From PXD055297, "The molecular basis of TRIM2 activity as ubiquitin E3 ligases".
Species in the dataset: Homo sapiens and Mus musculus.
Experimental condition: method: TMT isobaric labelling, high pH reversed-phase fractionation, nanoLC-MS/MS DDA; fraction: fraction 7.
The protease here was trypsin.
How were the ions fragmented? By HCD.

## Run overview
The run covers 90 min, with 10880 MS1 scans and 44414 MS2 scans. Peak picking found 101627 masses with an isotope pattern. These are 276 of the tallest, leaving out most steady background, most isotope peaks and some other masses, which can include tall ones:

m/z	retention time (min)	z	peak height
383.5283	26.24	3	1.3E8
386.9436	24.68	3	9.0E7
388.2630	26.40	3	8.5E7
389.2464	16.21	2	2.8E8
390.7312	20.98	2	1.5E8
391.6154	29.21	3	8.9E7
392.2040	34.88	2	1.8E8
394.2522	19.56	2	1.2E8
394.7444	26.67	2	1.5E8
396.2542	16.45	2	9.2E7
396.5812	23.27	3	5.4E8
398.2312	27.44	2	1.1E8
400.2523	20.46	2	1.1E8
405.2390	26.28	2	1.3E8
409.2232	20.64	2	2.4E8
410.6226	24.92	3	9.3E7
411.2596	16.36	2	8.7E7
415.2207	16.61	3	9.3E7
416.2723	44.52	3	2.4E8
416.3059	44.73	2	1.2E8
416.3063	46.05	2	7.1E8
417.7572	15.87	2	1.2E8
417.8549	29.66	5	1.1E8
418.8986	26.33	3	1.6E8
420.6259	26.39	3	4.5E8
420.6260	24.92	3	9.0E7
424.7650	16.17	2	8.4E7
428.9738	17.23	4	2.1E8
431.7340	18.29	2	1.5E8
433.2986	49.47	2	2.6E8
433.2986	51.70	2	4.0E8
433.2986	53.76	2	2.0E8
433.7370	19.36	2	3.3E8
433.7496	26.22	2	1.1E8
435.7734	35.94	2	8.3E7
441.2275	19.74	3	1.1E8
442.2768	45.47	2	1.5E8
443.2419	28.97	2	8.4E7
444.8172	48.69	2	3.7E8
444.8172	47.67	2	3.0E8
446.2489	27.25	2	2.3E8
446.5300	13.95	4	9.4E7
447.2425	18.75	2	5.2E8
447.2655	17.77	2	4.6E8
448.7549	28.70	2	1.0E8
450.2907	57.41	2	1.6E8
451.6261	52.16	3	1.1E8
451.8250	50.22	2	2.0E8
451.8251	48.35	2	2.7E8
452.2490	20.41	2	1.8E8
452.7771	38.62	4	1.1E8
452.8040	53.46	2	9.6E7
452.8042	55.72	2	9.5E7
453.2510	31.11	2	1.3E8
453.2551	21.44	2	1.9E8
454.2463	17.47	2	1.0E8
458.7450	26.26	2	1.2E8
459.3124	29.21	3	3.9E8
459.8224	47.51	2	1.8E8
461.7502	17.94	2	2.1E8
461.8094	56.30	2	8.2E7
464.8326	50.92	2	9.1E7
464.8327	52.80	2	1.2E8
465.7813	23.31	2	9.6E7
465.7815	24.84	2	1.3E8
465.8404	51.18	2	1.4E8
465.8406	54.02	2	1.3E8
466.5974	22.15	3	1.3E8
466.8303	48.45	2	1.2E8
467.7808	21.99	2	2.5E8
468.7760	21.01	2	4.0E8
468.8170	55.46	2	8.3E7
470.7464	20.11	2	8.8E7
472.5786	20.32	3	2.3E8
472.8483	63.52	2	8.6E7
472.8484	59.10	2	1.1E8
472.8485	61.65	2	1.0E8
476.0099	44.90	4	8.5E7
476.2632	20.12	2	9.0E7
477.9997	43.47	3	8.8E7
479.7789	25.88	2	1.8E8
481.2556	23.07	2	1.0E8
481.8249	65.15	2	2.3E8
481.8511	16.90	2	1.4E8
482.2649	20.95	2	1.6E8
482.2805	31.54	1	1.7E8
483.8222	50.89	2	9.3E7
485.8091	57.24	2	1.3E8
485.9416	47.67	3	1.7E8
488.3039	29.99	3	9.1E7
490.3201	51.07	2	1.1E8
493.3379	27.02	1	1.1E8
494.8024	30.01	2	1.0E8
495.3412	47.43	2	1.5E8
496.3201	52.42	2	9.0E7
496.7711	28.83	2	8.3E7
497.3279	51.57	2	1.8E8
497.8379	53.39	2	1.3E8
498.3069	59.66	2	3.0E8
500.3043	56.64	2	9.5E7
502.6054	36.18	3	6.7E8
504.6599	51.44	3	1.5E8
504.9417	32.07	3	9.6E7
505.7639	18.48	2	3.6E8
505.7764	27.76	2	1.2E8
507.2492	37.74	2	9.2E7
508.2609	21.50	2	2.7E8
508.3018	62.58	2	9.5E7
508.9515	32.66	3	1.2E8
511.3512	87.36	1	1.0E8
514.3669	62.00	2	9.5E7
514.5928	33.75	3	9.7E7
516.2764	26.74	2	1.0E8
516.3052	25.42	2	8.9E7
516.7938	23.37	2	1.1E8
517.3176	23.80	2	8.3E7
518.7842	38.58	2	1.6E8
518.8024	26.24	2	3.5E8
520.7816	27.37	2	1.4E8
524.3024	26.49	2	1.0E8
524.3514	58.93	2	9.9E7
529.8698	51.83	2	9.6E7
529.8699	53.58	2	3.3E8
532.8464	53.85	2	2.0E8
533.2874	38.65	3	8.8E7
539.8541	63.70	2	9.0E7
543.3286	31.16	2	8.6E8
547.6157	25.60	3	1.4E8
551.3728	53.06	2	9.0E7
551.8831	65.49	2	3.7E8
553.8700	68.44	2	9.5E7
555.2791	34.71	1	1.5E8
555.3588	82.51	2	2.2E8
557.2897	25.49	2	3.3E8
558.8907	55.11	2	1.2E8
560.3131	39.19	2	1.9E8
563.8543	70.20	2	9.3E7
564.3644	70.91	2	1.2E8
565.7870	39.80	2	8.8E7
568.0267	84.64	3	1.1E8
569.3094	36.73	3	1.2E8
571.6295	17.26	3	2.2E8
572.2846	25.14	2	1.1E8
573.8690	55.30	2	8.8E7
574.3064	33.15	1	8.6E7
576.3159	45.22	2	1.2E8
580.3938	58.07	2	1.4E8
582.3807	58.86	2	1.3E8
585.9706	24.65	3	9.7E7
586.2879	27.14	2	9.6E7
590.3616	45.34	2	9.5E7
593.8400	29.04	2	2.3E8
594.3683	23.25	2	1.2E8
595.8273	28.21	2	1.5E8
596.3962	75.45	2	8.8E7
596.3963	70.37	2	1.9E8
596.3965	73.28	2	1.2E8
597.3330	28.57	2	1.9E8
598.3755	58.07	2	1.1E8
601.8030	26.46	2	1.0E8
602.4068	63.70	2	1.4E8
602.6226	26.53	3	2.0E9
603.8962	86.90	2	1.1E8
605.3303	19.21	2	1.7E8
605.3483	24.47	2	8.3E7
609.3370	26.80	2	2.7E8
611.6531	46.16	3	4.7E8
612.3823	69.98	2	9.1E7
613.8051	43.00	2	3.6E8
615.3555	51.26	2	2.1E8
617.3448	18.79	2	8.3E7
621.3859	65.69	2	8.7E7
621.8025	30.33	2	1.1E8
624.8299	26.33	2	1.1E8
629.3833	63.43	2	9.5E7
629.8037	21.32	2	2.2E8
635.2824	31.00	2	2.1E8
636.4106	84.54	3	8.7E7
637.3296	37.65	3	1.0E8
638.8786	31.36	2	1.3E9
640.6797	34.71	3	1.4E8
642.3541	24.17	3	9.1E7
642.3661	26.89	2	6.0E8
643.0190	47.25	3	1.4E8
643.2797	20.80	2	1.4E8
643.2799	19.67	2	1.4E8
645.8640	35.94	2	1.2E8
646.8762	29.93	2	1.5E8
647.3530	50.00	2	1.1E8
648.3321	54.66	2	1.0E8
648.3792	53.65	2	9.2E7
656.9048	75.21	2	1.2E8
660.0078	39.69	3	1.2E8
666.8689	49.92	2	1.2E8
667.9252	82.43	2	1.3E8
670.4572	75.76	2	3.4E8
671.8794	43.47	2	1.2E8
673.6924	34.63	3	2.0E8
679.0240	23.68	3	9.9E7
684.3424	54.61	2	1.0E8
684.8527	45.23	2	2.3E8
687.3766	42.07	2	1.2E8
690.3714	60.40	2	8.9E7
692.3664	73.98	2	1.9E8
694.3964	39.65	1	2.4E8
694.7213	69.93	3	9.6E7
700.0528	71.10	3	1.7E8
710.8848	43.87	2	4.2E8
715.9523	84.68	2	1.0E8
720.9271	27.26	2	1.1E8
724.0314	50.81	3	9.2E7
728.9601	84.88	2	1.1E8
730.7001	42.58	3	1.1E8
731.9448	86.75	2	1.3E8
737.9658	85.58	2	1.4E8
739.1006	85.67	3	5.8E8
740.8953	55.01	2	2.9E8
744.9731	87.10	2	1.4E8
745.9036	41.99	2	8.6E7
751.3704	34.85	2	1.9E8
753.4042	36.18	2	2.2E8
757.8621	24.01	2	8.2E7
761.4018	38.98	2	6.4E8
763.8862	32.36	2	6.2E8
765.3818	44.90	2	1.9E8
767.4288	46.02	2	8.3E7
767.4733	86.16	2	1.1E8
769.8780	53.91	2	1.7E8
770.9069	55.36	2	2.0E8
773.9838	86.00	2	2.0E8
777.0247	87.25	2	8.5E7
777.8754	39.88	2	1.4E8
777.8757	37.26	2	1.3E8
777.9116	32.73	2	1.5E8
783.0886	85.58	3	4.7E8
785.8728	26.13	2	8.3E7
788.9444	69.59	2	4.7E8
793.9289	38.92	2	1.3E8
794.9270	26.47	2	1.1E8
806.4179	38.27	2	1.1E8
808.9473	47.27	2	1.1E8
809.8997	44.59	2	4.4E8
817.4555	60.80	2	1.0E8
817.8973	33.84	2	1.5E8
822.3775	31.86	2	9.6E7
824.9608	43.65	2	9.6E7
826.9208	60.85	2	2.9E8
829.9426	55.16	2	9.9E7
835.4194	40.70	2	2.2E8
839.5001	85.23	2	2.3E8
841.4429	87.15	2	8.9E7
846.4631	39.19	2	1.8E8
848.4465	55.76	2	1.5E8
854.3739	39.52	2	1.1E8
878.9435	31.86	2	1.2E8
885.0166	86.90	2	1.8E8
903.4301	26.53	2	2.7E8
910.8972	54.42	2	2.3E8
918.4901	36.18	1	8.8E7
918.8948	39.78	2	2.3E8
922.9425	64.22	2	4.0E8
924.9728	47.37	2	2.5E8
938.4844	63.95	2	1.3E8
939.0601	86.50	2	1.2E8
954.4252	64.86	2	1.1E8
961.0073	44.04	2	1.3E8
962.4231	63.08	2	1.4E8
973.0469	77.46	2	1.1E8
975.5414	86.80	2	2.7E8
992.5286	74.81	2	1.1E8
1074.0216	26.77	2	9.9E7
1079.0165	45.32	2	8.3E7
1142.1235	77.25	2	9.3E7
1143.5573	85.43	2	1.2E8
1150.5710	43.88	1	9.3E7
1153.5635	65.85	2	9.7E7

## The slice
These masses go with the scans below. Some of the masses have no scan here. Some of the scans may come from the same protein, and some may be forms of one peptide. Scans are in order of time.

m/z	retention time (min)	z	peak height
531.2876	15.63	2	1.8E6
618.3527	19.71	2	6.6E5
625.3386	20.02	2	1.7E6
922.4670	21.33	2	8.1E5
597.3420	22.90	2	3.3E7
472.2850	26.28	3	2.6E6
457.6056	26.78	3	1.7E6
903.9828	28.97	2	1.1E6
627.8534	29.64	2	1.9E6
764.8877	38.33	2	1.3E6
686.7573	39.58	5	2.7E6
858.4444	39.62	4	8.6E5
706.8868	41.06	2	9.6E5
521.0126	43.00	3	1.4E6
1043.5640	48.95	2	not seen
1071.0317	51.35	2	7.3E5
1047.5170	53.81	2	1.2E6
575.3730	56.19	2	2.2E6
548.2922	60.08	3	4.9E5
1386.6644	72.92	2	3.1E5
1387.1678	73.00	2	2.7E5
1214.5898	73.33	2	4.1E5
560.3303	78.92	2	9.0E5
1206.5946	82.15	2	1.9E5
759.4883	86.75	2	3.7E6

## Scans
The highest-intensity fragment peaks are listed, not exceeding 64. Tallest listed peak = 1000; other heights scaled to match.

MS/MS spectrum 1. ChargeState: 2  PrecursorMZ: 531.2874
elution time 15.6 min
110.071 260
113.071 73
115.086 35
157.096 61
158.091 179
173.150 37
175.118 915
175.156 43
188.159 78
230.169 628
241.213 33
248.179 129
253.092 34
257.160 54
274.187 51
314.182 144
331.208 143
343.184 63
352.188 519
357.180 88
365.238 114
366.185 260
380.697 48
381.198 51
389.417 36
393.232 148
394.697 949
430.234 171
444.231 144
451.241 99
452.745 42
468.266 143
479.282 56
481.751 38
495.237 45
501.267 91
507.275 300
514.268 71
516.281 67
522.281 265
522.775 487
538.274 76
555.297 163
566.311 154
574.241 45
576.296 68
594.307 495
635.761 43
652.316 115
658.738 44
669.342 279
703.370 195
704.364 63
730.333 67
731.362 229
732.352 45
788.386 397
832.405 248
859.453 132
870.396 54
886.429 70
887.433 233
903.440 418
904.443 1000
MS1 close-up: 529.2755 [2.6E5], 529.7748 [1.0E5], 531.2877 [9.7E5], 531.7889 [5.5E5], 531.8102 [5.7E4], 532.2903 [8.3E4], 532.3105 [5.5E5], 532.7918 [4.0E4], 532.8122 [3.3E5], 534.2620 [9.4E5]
Call: [TMT6plex]-YNSHGVR, very strong, 99%
Source protein: Nucleoporin NUP188 (Nup188, Q6ZQH8)
Peak labels: {"175.12": "y1", "274.19": "y2", "331.21": "y3", "468.27": "y4", "555.30": "y5", "669.34": "y6", "393.23": "b1", "507.28": "b2", "594.31": "b3", "731.36": "b4", "366.19": "b4++", "788.39": "b5", "394.70": "b5++", "444.23": "b6++", "158.09": "y1-NH3", "257.16": "y2-NH3", "314.18": "y3-NH3", "451.24": "y4-NH3", "538.27": "y5-NH3", "652.32": "y6-NH3", "576.30": "b3-H2O", "357.18": "b4-H2O++", "365.24": "a1", "479.28": "a2", "566.31": "a3", "703.37": "a4", "522.28": "parent-H2O++", "522.78": "parent-NH3++", "157.10": "int. GV", "110.07": "imm. H", "230.17": "whole tag"}

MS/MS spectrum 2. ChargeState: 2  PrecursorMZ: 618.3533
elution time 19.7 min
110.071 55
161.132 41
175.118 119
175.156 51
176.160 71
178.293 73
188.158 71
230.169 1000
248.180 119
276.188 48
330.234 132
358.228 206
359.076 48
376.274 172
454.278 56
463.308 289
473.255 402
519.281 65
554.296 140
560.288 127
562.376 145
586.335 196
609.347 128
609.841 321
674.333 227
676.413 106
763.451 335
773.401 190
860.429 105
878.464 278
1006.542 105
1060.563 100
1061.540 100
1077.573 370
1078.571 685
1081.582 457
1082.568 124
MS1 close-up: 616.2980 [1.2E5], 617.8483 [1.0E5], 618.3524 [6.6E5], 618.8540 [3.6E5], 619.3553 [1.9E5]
Call: [TMT6plex]-QDSNVSK[TMT6plex], very strong, 99%
Source protein: Cytoskeleton-associated protein 2 (Ckap2, Q3V1H1)
Peak labels: {"376.27": "y1", "463.31": "y2", "562.38": "y3", "676.41": "y4", "763.45": "y5", "358.23": "b1", "473.26": "b2", "560.29": "b3", "674.33": "b4", "773.40": "b5", "860.43": "b6", "330.23": "a1", "609.35": "parent-H2O++", "609.84": "parent-NH3++", "230.17": "whole tag"}

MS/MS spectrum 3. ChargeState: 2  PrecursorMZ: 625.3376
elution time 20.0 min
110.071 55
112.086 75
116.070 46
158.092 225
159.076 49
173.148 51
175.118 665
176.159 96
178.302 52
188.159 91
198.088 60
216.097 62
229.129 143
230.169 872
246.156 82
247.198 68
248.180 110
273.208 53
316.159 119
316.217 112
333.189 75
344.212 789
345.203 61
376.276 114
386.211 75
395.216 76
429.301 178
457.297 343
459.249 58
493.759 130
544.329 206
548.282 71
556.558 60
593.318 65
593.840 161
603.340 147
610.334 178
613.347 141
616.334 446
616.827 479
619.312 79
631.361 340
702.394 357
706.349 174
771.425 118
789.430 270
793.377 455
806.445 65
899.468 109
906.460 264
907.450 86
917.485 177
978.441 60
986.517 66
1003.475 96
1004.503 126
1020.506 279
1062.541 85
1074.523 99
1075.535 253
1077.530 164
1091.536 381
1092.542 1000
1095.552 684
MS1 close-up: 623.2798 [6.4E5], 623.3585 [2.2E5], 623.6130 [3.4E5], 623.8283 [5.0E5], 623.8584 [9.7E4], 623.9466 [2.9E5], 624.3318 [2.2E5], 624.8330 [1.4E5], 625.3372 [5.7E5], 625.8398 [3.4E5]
Call: [TMT6plex]-NLSSASQSAR, very strong, 99%
Source protein: Centrosomal protein of 131 kDa (Cep131, Q62036)
Peak labels: {"175.12": "y1", "246.16": "y2", "333.19": "y3", "548.28": "y5", "619.31": "y6", "706.35": "y7", "793.38": "y8", "906.46": "y9", "344.21": "b1", "457.30": "b2", "544.33": "b3", "631.36": "b4", "702.39": "b5", "789.43": "b6", "917.49": "b7", "1004.50": "b8", "158.09": "y1-NH3", "229.13": "y2-NH3", "316.16": "y3-NH3", "613.35": "b4-H2O", "771.43": "b6-H2O", "899.47": "b7-H2O", "986.52": "b8-H2O", "316.22": "a1", "429.30": "a2", "616.33": "parent-H2O++", "616.83": "parent-NH3++", "159.08": "int. SA", "198.09": "int. SQ-H2O", "216.10": "int. SQ", "112.09": "imm. R-NH3", "230.17": "whole tag"}

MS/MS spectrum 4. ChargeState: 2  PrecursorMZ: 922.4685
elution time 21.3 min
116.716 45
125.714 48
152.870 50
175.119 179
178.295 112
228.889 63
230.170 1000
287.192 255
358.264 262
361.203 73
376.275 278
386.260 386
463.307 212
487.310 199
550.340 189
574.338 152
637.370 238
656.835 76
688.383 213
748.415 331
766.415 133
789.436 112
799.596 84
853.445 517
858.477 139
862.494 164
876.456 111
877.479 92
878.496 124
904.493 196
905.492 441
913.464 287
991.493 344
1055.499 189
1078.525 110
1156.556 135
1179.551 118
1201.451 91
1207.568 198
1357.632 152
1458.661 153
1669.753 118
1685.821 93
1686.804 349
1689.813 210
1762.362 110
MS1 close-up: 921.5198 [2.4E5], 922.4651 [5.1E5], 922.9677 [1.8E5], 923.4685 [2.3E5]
Call: [TMT6plex]-GVTSNTSDSESSSK[TMT6plex], very strong, 99%
Source protein: Disks large homolog 3 (Dlg3, P70175)
Peak labels: {"376.28": "y1", "463.31": "y2", "550.34": "y3", "637.37": "y4", "766.42": "y5", "853.45": "y6", "1055.50": "y8", "1156.56": "y9", "1357.63": "y11", "1458.66": "y12", "287.19": "b1", "386.26": "b2", "487.31": "b3", "574.34": "b4", "688.38": "b5", "789.44": "b6", "876.46": "b7", "991.49": "b8", "1078.53": "b9", "1207.57": "b10", "748.42": "y5-H2O", "358.26": "a2", "913.46": "parent-H2O++", "230.17": "whole tag"}

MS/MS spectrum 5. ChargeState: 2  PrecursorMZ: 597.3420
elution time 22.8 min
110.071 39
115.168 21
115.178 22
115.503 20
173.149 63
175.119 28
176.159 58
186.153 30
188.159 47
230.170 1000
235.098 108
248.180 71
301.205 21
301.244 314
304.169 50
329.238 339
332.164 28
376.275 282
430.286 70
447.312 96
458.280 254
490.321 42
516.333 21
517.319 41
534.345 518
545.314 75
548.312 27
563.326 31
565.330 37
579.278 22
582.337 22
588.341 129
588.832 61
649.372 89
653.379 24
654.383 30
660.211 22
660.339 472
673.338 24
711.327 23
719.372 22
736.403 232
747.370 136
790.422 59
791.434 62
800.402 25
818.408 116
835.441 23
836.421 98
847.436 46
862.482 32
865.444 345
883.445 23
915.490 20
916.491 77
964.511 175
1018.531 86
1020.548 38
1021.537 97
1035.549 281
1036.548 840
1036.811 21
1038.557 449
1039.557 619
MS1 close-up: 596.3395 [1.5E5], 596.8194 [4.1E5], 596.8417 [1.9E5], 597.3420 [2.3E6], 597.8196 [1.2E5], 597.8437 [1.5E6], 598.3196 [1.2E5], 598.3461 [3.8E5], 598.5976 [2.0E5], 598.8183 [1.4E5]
Call: unassigned

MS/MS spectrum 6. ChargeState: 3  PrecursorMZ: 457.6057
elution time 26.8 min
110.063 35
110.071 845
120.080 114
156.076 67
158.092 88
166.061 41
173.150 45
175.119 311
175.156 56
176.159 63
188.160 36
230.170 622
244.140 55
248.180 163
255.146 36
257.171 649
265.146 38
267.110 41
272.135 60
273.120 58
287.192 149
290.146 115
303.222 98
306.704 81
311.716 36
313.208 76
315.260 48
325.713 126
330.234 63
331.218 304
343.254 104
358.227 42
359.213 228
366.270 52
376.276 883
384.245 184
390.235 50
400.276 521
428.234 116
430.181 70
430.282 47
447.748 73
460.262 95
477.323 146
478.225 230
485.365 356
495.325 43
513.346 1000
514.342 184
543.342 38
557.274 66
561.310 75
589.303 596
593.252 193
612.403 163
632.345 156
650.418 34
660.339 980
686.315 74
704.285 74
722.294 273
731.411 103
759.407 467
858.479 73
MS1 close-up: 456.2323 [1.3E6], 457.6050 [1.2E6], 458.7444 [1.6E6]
Call: [TMT6plex]-ETEAVVHK[TMT6plex], very strong, 99%
Source protein: Dynein axonemal assembly factor 5 (Dnaaf5, B9EJR8)
Peak labels: {"376.28": "y1", "257.17": "y2++", "612.40": "y3", "306.70": "y3++", "359.21": "b1", "460.26": "b2", "589.30": "b3", "660.34": "b4", "759.41": "b5", "858.48": "b6", "495.33": "y2-H2O", "331.22": "a1", "561.31": "a3", "632.35": "a4", "731.41": "a5", "110.07": "imm. H", "230.17": "whole tag"}

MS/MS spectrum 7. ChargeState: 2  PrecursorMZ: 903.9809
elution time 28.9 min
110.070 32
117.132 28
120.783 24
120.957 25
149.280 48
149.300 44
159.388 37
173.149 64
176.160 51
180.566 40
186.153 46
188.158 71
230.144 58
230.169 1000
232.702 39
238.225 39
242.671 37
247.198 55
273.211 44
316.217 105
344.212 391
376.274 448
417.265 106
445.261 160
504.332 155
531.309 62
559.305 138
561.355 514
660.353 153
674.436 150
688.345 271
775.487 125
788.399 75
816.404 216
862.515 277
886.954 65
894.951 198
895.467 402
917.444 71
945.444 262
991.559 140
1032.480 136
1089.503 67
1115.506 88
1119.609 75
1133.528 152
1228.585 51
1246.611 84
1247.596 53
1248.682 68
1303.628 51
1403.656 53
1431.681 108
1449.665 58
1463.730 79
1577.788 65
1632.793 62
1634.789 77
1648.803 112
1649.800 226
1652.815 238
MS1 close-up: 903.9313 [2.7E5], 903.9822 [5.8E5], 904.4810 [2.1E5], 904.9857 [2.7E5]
Call: [TMT6plex]-NTNEQESTLGQK[TMT6plex], very strong, 99%
Source protein: THO complex subunit 1 (Thoc1, Q8R3N6)
Peak labels: {"376.27": "y1", "504.33": "y2", "561.36": "y3", "674.44": "y4", "775.49": "y5", "862.52": "y6", "991.56": "y7", "1119.61": "y8", "1463.73": "y11", "344.21": "b1", "445.26": "b2", "559.31": "b3", "688.35": "b4", "816.40": "b5", "945.44": "b6", "1032.48": "b7", "1133.53": "b8", "1246.61": "b9", "1303.63": "b10", "1431.68": "b11", "1115.51": "b8-H2O", "1228.59": "b9-H2O", "316.22": "a1", "417.27": "a2", "531.31": "a3", "660.35": "a4", "917.44": "a6", "895.47": "parent-NH3++", "230.17": "whole tag"}

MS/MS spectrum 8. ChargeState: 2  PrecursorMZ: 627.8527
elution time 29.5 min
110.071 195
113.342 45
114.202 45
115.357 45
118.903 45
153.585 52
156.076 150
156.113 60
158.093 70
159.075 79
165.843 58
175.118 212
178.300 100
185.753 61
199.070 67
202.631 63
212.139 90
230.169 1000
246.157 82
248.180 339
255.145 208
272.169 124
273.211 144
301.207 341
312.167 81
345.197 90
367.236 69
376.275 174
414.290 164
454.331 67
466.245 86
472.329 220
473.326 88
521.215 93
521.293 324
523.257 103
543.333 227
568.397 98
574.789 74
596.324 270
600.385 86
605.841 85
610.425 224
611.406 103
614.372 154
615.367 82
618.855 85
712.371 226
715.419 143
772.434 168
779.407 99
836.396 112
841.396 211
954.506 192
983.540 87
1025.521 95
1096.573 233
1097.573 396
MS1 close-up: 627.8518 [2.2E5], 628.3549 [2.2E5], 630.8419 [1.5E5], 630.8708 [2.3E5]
Call: [TMT6plex]-ALEATGPGGPR, very strong, 99%
Source protein: Centrosomal protein of 131 kDa (Cep131, Q62036)
Peak labels: {"175.12": "y1", "272.17": "y2", "712.37": "y8", "954.51": "y10", "301.21": "b1", "414.29": "b2", "543.33": "b3", "614.37": "b4", "715.42": "b5", "772.43": "b6", "983.54": "b9", "158.09": "y1-NH3", "255.15": "y2-NH3", "312.17": "y3-NH3", "466.25": "y5-NH3", "523.26": "y6-NH3", "273.21": "a1", "618.86": "parent-H2O++", "230.17": "whole tag"}

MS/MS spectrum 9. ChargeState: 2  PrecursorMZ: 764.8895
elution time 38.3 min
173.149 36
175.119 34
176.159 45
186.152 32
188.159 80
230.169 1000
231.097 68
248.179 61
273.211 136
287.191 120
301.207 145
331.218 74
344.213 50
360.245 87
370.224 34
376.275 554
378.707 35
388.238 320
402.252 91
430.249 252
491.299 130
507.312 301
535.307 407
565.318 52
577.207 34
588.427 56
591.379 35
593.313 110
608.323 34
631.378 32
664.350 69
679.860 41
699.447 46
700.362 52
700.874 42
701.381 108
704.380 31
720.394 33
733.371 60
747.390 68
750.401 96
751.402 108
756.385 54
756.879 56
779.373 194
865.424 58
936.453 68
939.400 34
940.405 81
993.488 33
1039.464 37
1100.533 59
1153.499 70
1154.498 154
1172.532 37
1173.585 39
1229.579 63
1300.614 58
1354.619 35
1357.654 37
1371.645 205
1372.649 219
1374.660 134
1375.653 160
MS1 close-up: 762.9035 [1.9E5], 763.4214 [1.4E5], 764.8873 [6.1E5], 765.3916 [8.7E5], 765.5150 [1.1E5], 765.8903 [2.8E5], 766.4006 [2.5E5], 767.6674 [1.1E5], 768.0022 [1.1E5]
Call: [TMT6plex]-AEYADC[Carbamidomethyl]VDK[TMT6plex], very strong, 99%
Source protein: Nucleoporin NUP188 (Nup188, Q6ZQH8)
Peak labels: {"376.28": "y1", "491.30": "y2", "750.40": "y4", "865.42": "y5", "936.45": "y6", "301.21": "b1", "430.25": "b2", "593.31": "b3", "664.35": "b4", "779.37": "b5", "939.40": "b6", "1153.50": "b8", "733.37": "y4-NH3", "273.21": "a1", "402.25": "a2", "565.32": "a3", "230.17": "whole tag"}

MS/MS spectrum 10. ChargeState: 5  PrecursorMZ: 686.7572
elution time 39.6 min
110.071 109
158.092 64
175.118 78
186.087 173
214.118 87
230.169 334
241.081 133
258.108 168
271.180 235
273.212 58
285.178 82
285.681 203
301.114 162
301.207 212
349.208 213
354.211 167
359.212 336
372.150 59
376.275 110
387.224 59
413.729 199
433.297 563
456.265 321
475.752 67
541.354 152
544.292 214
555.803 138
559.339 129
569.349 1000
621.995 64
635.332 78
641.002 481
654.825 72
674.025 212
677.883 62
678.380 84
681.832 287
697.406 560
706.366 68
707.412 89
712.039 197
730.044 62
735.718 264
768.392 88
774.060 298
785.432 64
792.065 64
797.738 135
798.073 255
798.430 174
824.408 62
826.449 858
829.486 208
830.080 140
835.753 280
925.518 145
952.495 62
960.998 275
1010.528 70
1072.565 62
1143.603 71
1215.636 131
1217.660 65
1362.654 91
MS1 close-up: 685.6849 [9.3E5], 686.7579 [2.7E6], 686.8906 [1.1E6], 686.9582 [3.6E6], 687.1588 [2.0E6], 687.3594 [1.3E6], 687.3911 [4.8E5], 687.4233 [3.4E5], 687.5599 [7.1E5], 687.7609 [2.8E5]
Call: [TMT6plex]-EPIQEVNADANVGSGK[TMT6plex]PGEENEHHGK[TMT6plex], very strong, 99%
Source protein: Cytoskeleton-associated protein 2 (Ckap2, Q3V1H1)
Peak labels: {"376.28": "y1", "433.30": "y2", "285.68": "y3++", "707.41": "y4", "354.21": "y4++", "475.75": "y6++", "1362.65": "y10", "681.83": "y10++", "622.00": "y13+++", "961.00": "y14++", "641.00": "y14+++", "1010.53": "y15++", "674.03": "y15+++", "712.04": "y16+++", "735.72": "y17+++", "774.06": "y18+++", "797.74": "y19+++", "835.75": "y20+++", "359.21": "b1", "456.27": "b2", "569.35": "b3", "697.41": "b4", "826.45": "b5", "925.52": "b6", "541.35": "a3", "158.09": "int. NA-CO", "186.09": "int. NA", "214.12": "int. VN", "258.11": "int. QE", "301.11": "int. NAD", "372.15": "int. NADA", "559.34": "int. GSGK[TMT6plex]", "110.07": "imm. H", "230.17": "whole tag", "798.07": "y19+++ isotope"}

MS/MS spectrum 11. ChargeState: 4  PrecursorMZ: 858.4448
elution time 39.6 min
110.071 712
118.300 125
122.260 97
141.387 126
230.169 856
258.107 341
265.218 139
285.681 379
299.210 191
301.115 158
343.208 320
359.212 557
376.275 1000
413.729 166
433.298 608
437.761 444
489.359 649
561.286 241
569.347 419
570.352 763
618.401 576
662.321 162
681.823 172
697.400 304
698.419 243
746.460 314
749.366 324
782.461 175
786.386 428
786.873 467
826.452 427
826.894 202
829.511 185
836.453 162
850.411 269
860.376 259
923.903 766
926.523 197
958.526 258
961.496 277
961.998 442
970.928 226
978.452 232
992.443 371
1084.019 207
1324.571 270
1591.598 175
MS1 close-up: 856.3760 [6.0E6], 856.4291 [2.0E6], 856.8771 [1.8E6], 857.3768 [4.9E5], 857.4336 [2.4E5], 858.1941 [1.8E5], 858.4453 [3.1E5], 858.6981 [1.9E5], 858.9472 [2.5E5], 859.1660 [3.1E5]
Call: [TMT6plex]-EPIQEVNADANVGSGK[TMT6plex]PGEENEHHGK[TMT6plex] via the M+1 peak, strong, 85%
Source protein: Cytoskeleton-associated protein 2 (Ckap2, Q3V1H1)
Peak labels: {"376.28": "y1", "433.30": "y2", "570.35": "y3", "285.68": "y3++", "836.45": "y5", "681.82": "y10++", "359.21": "b1", "569.35": "b3", "697.40": "b4", "826.45": "b5", "258.11": "int. ADA", "301.12": "int. NAD", "110.07": "imm. H", "230.17": "whole tag"}

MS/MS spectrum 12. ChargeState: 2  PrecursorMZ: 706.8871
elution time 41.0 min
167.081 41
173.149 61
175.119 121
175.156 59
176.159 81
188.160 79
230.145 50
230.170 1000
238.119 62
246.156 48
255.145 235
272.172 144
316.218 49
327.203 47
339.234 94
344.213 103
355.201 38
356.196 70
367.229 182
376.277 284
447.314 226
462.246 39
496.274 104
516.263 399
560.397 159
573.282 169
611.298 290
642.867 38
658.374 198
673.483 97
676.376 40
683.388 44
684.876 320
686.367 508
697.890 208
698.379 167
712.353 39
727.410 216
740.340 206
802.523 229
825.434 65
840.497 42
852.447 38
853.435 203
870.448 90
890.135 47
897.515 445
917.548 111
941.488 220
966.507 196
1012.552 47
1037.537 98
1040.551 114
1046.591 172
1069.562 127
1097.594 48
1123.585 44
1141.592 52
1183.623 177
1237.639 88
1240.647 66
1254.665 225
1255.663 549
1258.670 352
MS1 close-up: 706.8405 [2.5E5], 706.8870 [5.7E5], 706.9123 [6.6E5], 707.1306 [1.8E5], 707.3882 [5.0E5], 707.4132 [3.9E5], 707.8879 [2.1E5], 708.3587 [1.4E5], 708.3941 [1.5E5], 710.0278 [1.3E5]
Call: [TMT6plex]-NGDGLPSAVTPR, very strong, 99%
Source protein: Nucleoporin NUP188 (Nup188, Q6ZQH8)
Peak labels: {"175.12": "y1", "272.17": "y2", "727.41": "y7", "840.50": "y8", "897.52": "y9", "1069.56": "y11", "344.21": "b1", "516.26": "b3", "573.28": "b4", "686.37": "b5", "870.45": "b7", "941.49": "b8", "1040.55": "b9", "255.15": "y2-NH3", "356.20": "y3-NH3", "355.20": "y7-H2O++", "852.45": "b7-H2O", "1123.59": "b10-H2O", "316.22": "a1", "658.37": "a5", "697.89": "parent-H2O++", "698.38": "parent-NH3++", "230.17": "whole tag"}

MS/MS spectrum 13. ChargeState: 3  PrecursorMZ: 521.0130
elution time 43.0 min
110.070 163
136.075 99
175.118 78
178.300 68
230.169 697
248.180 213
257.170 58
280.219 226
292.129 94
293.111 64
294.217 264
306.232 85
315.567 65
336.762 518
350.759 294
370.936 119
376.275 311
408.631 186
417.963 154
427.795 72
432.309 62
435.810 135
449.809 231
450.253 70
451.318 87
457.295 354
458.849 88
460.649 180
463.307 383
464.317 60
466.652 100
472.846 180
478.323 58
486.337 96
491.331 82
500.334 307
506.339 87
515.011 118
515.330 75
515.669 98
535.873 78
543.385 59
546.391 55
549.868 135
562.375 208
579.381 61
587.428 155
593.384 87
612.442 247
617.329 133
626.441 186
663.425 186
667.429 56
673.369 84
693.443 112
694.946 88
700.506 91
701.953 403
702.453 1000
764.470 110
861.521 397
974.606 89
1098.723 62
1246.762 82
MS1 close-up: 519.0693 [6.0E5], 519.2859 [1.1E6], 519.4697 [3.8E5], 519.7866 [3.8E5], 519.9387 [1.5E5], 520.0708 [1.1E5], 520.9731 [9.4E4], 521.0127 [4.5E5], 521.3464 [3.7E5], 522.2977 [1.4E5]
Call: [TMT6plex]-K[TMT6plex]LPTTVSK[TMT6plex], very strong, 99%
Source protein: Cytoskeleton-associated protein 2 (Ckap2, Q3V1H1)
Peak labels: {"376.28": "y1", "463.31": "y2", "562.38": "y3", "663.43": "y4", "764.47": "y5", "861.52": "y6", "974.61": "y7", "587.43": "b1", "294.22": "b1++", "700.51": "b2", "350.76": "b2++", "449.81": "b4++", "500.33": "b5++", "1098.72": "b6", "549.87": "b6++", "593.38": "b7++", "491.33": "b5-H2O++", "515.01": "parent-H2O+++", "230.17": "whole tag"}

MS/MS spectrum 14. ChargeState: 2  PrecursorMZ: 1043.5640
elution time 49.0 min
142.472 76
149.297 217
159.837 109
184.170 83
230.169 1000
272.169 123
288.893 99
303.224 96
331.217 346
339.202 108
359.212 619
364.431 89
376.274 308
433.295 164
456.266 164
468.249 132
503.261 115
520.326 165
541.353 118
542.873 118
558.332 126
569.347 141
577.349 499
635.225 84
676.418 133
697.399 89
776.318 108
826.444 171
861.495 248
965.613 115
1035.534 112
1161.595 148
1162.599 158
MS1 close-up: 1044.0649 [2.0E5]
Relative to scan 10, this peptide measures about 1343.64 Da lighter. The peaks in common include scan 10's b1, b2, b3, b4, b5, y1 and y2.
Call: [TMT6plex]-EPIQEVNADANVGSGK[TMT6plex], very strong, 99%
Source protein: Cytoskeleton-associated protein 2 (Ckap2, Q3V1H1)
Peak labels: {"376.27": "y1", "433.30": "y2", "520.33": "y3", "577.35": "y4", "676.42": "y5", "861.50": "y7", "1161.60": "y10", "359.21": "b1", "456.27": "b2", "569.35": "b3", "697.40": "b4", "826.44": "b5", "331.22": "a1", "541.35": "a3", "339.20": "int. PIQ", "230.17": "whole tag", "1162.60": "y10 isotope"}

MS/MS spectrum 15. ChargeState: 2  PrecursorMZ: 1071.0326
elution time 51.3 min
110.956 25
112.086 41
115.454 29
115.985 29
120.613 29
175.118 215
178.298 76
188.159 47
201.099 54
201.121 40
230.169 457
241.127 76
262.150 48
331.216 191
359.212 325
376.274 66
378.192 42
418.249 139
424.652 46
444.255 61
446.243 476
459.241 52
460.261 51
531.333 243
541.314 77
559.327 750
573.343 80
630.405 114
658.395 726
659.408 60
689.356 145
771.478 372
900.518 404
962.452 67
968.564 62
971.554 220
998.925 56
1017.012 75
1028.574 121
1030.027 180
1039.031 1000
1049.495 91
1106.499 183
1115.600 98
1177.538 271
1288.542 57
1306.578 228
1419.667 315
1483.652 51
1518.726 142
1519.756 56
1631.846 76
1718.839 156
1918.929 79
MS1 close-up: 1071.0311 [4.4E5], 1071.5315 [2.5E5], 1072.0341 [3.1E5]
Call: [TMT6plex]-ESLVLEAGSGSEGSTSVM[Oxidation]R, very strong, 99%
Source protein: Centrosomal protein of 131 kDa (Cep131, Q62036)
Peak labels: {"175.12": "y1", "1483.65": "y15", "359.21": "b1", "446.24": "b2", "559.33": "b3", "658.40": "b4", "771.48": "b5", "900.52": "b6", "971.55": "b7", "1028.57": "b8", "1115.60": "b9", "444.26": "y4-CH4SO", "689.36": "y7-CH4SO", "962.45": "y10-CH4SO", "1106.50": "y12-CH4SO", "1177.54": "y13-CH4SO", "1306.58": "y14-CH4SO", "1419.67": "y15-CH4SO", "1518.73": "y16-CH4SO", "1718.84": "y18-CH4SO", "541.31": "b3-H2O", "331.22": "a1", "418.25": "a2", "531.33": "a3", "1039.03": "parent-CH4SO++", "201.12": "int. SL", "112.09": "imm. R-NH3", "230.17": "whole tag"}

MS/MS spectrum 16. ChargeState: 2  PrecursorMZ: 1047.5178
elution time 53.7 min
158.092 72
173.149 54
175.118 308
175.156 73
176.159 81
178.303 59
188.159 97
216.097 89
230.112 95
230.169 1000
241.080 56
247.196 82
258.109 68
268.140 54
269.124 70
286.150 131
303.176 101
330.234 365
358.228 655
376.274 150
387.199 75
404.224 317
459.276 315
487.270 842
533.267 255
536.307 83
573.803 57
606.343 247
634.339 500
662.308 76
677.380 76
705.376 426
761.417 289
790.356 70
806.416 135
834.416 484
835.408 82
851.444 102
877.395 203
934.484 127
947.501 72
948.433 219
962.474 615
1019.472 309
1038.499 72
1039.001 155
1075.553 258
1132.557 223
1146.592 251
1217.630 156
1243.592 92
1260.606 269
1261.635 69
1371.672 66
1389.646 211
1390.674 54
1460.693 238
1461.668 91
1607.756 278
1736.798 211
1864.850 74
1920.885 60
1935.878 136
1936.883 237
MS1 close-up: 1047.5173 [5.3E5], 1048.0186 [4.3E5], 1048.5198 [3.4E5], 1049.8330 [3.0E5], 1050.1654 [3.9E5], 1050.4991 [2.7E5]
Call: [TMT6plex]-QEFAEQLAASQEETQR, very strong, 99%
Source protein: Centrosomal protein of 131 kDa (Cep131, Q62036)
Peak labels: {"175.12": "y1", "303.18": "y2", "404.22": "y3", "533.27": "y4", "662.31": "y5", "790.36": "y6", "877.40": "y7", "948.43": "y8", "1019.47": "y9", "1132.56": "y10", "1260.61": "y11", "1389.65": "y12", "1460.69": "y13", "1607.76": "y14", "1736.80": "y15", "358.23": "b1", "487.27": "b2", "634.34": "b3", "705.38": "b4", "834.42": "b5", "962.47": "b6", "1075.55": "b7", "1146.59": "b8", "1217.63": "b9", "158.09": "y1-NH3", "286.15": "y2-NH3", "387.20": "y3-NH3", "1243.59": "y11-NH3", "330.23": "a1", "459.28": "a2", "606.34": "a3", "677.38": "a4", "806.42": "a5", "934.48": "a6", "1038.50": "parent-H2O++", "1039.00": "parent-NH3++", "216.10": "int. SQ", "230.11": "int. TQ", "258.11": "int. EQ", "230.17": "whole tag"}

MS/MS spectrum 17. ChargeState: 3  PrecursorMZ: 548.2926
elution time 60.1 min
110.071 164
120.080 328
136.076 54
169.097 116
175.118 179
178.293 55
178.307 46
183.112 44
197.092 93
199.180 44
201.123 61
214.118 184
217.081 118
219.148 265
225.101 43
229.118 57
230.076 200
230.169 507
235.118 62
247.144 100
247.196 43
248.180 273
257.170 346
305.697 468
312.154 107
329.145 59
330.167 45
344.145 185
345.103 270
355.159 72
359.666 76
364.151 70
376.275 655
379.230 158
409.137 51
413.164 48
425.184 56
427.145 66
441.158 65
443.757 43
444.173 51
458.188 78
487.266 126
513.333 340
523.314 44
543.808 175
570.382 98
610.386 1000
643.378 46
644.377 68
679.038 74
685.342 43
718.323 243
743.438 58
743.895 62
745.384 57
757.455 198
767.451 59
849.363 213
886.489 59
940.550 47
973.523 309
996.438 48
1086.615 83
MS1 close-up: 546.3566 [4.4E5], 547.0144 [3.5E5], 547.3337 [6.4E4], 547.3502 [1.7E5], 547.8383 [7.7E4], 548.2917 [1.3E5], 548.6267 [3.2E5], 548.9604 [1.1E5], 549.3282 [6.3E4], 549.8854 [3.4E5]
Call: VNDDLISEFPHK[TMT6plex], very strong, 99%
Source protein: Disks large homolog 3 (Dlg3, P70175)
Peak labels: {"376.28": "y1", "513.33": "y2", "257.17": "y2++", "610.39": "y3", "305.70": "y3++", "757.46": "y4", "379.23": "y4++", "886.49": "y5", "443.76": "y5++", "973.52": "y6", "487.27": "y6++", "1086.62": "y7", "543.81": "y7++", "214.12": "b2", "329.15": "b3", "444.17": "b4", "197.09": "b2-NH3", "427.15": "b4-NH3", "183.11": "int. IS-H2O", "201.12": "int. IS", "217.08": "int. SE", "229.12": "int. DL", "230.08": "int. ND", "235.12": "int. PH", "312.15": "int. ISE-H2O", "330.17": "int. ISE", "344.15": "int. DDL", "345.10": "int. NDD", "364.15": "int. SEF", "458.19": "int. NDDL", "110.07": "imm. H", "120.08": "imm. F", "230.17": "whole tag"}

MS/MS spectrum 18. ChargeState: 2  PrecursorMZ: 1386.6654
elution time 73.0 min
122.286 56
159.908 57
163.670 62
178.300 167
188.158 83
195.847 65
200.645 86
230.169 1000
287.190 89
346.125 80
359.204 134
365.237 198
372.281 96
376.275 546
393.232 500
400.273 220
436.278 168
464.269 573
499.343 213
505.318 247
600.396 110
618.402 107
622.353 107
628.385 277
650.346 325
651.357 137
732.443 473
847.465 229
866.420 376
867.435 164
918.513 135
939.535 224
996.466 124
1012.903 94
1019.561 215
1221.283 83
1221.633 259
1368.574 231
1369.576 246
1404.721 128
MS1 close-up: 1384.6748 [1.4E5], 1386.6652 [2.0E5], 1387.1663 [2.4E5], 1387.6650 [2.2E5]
Call: [TMT6plex]-YAWTDEEEDANSLTADNLEK[TMT6plex], very strong, 99%
Source protein: Centrosomal protein of 131 kDa (Cep131, Q62036)
Peak labels: {"376.28": "y1", "505.32": "y2", "618.40": "y3", "732.44": "y4", "847.47": "y5", "918.51": "y6", "1019.56": "y7", "393.23": "b1", "464.27": "b2", "650.35": "b3", "866.42": "b5", "1368.57": "b9", "600.40": "y3-H2O", "365.24": "a1", "436.28": "a2", "622.35": "a3", "346.13": "int. TDE", "230.17": "whole tag", "1369.58": "b9 isotope"}

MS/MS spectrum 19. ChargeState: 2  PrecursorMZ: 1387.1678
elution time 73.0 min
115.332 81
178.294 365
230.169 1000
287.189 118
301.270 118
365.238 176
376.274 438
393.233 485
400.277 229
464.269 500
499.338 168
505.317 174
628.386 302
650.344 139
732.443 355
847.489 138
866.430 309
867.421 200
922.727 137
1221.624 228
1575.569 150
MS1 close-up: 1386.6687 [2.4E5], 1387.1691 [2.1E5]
Call: [TMT6plex]-YAWTDEEEDANSLTADNLEK[TMT6plex] via the M+1 peak, strong, 90%
Source protein: Centrosomal protein of 131 kDa (Cep131, Q62036)
Peak labels: {"376.27": "y1", "505.32": "y2", "732.44": "y4", "393.23": "b1", "464.27": "b2", "650.34": "b3", "866.43": "b5", "365.24": "a1", "230.17": "whole tag"}

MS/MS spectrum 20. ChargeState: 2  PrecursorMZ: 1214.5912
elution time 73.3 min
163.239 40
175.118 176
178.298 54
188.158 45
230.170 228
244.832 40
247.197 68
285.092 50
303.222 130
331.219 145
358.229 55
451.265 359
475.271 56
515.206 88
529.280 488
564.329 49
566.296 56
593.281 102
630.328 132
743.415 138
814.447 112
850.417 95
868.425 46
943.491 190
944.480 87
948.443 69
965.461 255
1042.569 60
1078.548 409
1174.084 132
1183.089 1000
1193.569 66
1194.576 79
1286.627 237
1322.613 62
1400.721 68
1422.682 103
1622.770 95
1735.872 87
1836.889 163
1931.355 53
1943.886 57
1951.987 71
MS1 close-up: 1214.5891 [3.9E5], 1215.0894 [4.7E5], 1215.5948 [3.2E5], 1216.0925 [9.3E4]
Call: [TMT6plex]-TM[Oxidation]DTLAEVEDIPSSQDLYR, very strong, 99%
Source protein: Dynein axonemal assembly factor 5 (Dnaaf5, B9EJR8)
Peak labels: {"175.12": "y1", "451.27": "y3", "566.30": "y4", "868.43": "y7", "965.46": "y8", "1078.55": "y9", "1193.57": "y10", "1322.61": "y11", "331.22": "b1", "593.28": "b3", "850.42": "y7-H2O", "948.44": "y8-NH3", "529.28": "b3-CH4SO", "630.33": "b4-CH4SO", "743.42": "b5-CH4SO", "814.45": "b6-CH4SO", "943.49": "b7-CH4SO", "1286.63": "b10-CH4SO", "303.22": "a1", "515.21": "int. PSSQD", "230.17": "whole tag", "1194.58": "y10 isotope"}

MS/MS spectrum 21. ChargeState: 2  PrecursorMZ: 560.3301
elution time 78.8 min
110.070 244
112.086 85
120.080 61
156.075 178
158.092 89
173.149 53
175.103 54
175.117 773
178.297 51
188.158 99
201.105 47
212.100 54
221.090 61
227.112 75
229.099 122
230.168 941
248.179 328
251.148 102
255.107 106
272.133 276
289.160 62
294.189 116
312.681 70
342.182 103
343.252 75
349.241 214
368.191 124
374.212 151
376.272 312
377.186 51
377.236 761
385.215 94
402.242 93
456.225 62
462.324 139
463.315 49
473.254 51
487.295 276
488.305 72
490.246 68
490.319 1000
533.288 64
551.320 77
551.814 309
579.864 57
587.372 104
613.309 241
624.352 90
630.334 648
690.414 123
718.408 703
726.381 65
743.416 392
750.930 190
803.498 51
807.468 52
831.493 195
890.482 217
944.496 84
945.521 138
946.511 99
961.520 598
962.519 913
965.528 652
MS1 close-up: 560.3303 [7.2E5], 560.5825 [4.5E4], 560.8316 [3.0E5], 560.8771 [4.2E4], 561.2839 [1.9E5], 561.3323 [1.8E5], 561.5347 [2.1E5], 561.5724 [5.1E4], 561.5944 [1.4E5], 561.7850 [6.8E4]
Call: [TMT6plex]-FIPPFNR, strong, 95%
Source protein: 3 beta-hydroxysteroid dehydrogenase/Delta 5-->4-isomerase type 6 (Hsd3b6, O35469)
Peak labels: {"175.12": "y1", "289.16": "y2", "630.33": "y5", "743.42": "y6", "377.24": "b1", "490.32": "b2", "587.37": "b3", "831.49": "b5", "158.09": "y1-NH3", "272.13": "y2-NH3", "613.31": "y5-NH3", "349.24": "a1", "462.32": "a2", "803.50": "a5", "551.32": "parent-H2O++", "551.81": "parent-NH3++", "342.18": "int. PPF", "456.23": "int. PPFN", "112.09": "imm. R-NH3", "120.08": "imm. F", "230.17": "whole tag"}

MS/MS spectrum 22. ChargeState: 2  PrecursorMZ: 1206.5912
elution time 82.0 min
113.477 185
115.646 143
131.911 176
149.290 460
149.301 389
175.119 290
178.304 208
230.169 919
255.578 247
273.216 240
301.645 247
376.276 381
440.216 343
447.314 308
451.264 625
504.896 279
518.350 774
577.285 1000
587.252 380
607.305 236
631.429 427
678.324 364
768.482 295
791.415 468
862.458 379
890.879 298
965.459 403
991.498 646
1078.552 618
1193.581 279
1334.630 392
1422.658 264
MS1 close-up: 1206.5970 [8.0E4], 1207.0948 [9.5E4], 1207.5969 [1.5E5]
Against scan 20, the neutral mass is about 16.00 Da lighter. Shared peaks include that scan's y1, y3, y8, y9 and y10. Shifted by that mass: that scan's b3 to 577.29.
Call: [TMT6plex]-TMDTLAEVEDIPSSQDLYR, very strong, 99%
Source protein: Dynein axonemal assembly factor 5 (Dnaaf5, B9EJR8)
Peak labels: {"175.12": "y1", "451.26": "y3", "965.46": "y8", "1078.55": "y9", "1193.58": "y10", "577.29": "b3", "678.32": "b4", "791.42": "b5", "862.46": "b6", "991.50": "b7", "1334.63": "b10", "230.17": "whole tag"}

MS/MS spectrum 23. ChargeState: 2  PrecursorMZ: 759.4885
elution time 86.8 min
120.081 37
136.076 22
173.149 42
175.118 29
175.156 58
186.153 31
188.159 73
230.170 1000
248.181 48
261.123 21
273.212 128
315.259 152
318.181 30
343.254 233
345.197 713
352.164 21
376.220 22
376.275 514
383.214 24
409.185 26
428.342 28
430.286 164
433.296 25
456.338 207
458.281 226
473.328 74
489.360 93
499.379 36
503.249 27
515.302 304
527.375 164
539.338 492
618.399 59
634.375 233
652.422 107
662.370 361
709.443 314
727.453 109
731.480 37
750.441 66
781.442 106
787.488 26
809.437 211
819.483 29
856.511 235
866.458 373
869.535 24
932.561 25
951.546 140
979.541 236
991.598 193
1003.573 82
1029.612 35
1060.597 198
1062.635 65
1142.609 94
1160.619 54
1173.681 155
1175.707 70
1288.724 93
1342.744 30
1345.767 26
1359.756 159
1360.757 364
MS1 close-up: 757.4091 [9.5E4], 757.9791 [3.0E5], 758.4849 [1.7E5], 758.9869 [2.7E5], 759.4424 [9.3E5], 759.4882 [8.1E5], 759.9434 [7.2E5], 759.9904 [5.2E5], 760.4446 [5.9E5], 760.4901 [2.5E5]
Call: [TMT6plex]-ILAPYLEIK[TMT6plex], very strong, 99%
Source protein: THO complex subunit 1 (Thoc1, Q8R3N6)
Peak labels: {"376.28": "y1", "489.36": "y2", "618.40": "y3", "731.48": "y4", "991.60": "y6", "1062.64": "y7", "1175.71": "y8", "343.25": "b1", "456.34": "b2", "527.38": "b3", "787.49": "b5", "1029.61": "b7", "315.26": "a1", "428.34": "a2", "499.38": "a3", "503.25": "int. PYLE", "136.08": "imm. Y", "230.17": "whole tag"}
Probably mixed in: [TMT6plex]-DLGFFGIYK[TMT6plex], charge 2, m/z 759.44; its peaks: b2 458.28, b3 515.30, y2 539.34, y3 652.42, b4 662.37, y4 709.44, b5 809.44, y5 856.51, b6 866.46, b7 979.54, y6 1003.57, y7 1060.60, b8 1142.61, y8 1173.68

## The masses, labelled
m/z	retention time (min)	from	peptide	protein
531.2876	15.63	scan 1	[TMT6plex]-YNSHGVR	Nup188
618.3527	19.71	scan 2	[TMT6plex]-QDSNVSK[TMT6plex]	Ckap2
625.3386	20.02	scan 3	[TMT6plex]-NLSSASQSAR	Cep131
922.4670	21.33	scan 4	[TMT6plex]-GVTSNTSDSESSSK[TMT6plex]	Dlg3
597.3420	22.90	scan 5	unknown	-
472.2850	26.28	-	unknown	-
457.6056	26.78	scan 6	[TMT6plex]-ETEAVVHK[TMT6plex]	Dnaaf5
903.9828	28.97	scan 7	[TMT6plex]-NTNEQESTLGQK[TMT6plex]	Thoc1
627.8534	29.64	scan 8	[TMT6plex]-ALEATGPGGPR	Cep131
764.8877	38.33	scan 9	[TMT6plex]-AEYADC[Carbamidomethyl]VDK[TMT6plex]	Nup188
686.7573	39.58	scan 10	[TMT6plex]-EPIQEVNADANVGSGK[TMT6plex]PGEENEHHGK[TMT6plex]	Ckap2
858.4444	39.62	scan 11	[TMT6plex]-EPIQEVNADANVGSGK[TMT6plex]PGEENEHHGK[TMT6plex] via the M+1 peak	Ckap2
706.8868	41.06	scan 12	[TMT6plex]-NGDGLPSAVTPR	Nup188
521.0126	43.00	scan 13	[TMT6plex]-K[TMT6plex]LPTTVSK[TMT6plex]	Ckap2
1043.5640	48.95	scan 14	[TMT6plex]-EPIQEVNADANVGSGK[TMT6plex]	Ckap2
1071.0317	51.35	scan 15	[TMT6plex]-ESLVLEAGSGSEGSTSVM[Oxidation]R	Cep131
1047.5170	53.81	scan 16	[TMT6plex]-QEFAEQLAASQEETQR	Cep131
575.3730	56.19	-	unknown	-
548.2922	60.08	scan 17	VNDDLISEFPHK[TMT6plex]	Dlg3
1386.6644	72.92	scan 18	[TMT6plex]-YAWTDEEEDANSLTADNLEK[TMT6plex]	Cep131
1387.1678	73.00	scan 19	[TMT6plex]-YAWTDEEEDANSLTADNLEK[TMT6plex] via the M+1 peak	Cep131
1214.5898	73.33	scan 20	[TMT6plex]-TM[Oxidation]DTLAEVEDIPSSQDLYR	Dnaaf5
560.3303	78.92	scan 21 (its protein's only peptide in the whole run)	[TMT6plex]-FIPPFNR	Hsd3b6 (rests on one peptide)
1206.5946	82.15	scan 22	[TMT6plex]-TMDTLAEVEDIPSSQDLYR	Dnaaf5
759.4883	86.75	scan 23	[TMT6plex]-ILAPYLEIK[TMT6plex]	Thoc1

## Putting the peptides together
- Scans 1, 9 and 12: 3 peptides of Nucleoporin NUP188 (Nup188, Q6ZQH8). These scans cover residues 156-164, 723-729 and 1506-1517 of its 1759 residues.
- Scans 2, 10, 11, 13 and 14: 4 peptides of Cytoskeleton-associated protein 2 (Ckap2, Q3V1H1). These scans cover residues 162-168, 203-210 and 517-542 of its 664 residues.
- Scans 3, 8, 15, 16, 18 and 19: 5 peptides of Centrosomal protein of 131 kDa (Cep131, Q62036). These scans cover residues 58-68, 230-239, 470-489, 534-552 and 979-994 of its 1060 residues.
- Scans 4 and 17: 2 peptides of Disks large homolog 3 (Dlg3, P70175). These scans cover residues 626-639 and 672-683 of its 849 residues.
- Scans 6, 20 and 22: 2 peptides of Dynein axonemal assembly factor 5 (Dnaaf5, B9EJR8). These scans cover residues 540-558 and 825-832 of its 853 residues.
- Scans 7 and 23: 2 peptides of THO complex subunit 1 (Thoc1, Q8R3N6). These scans cover residues 190-201 and 587-595 of its 657 residues.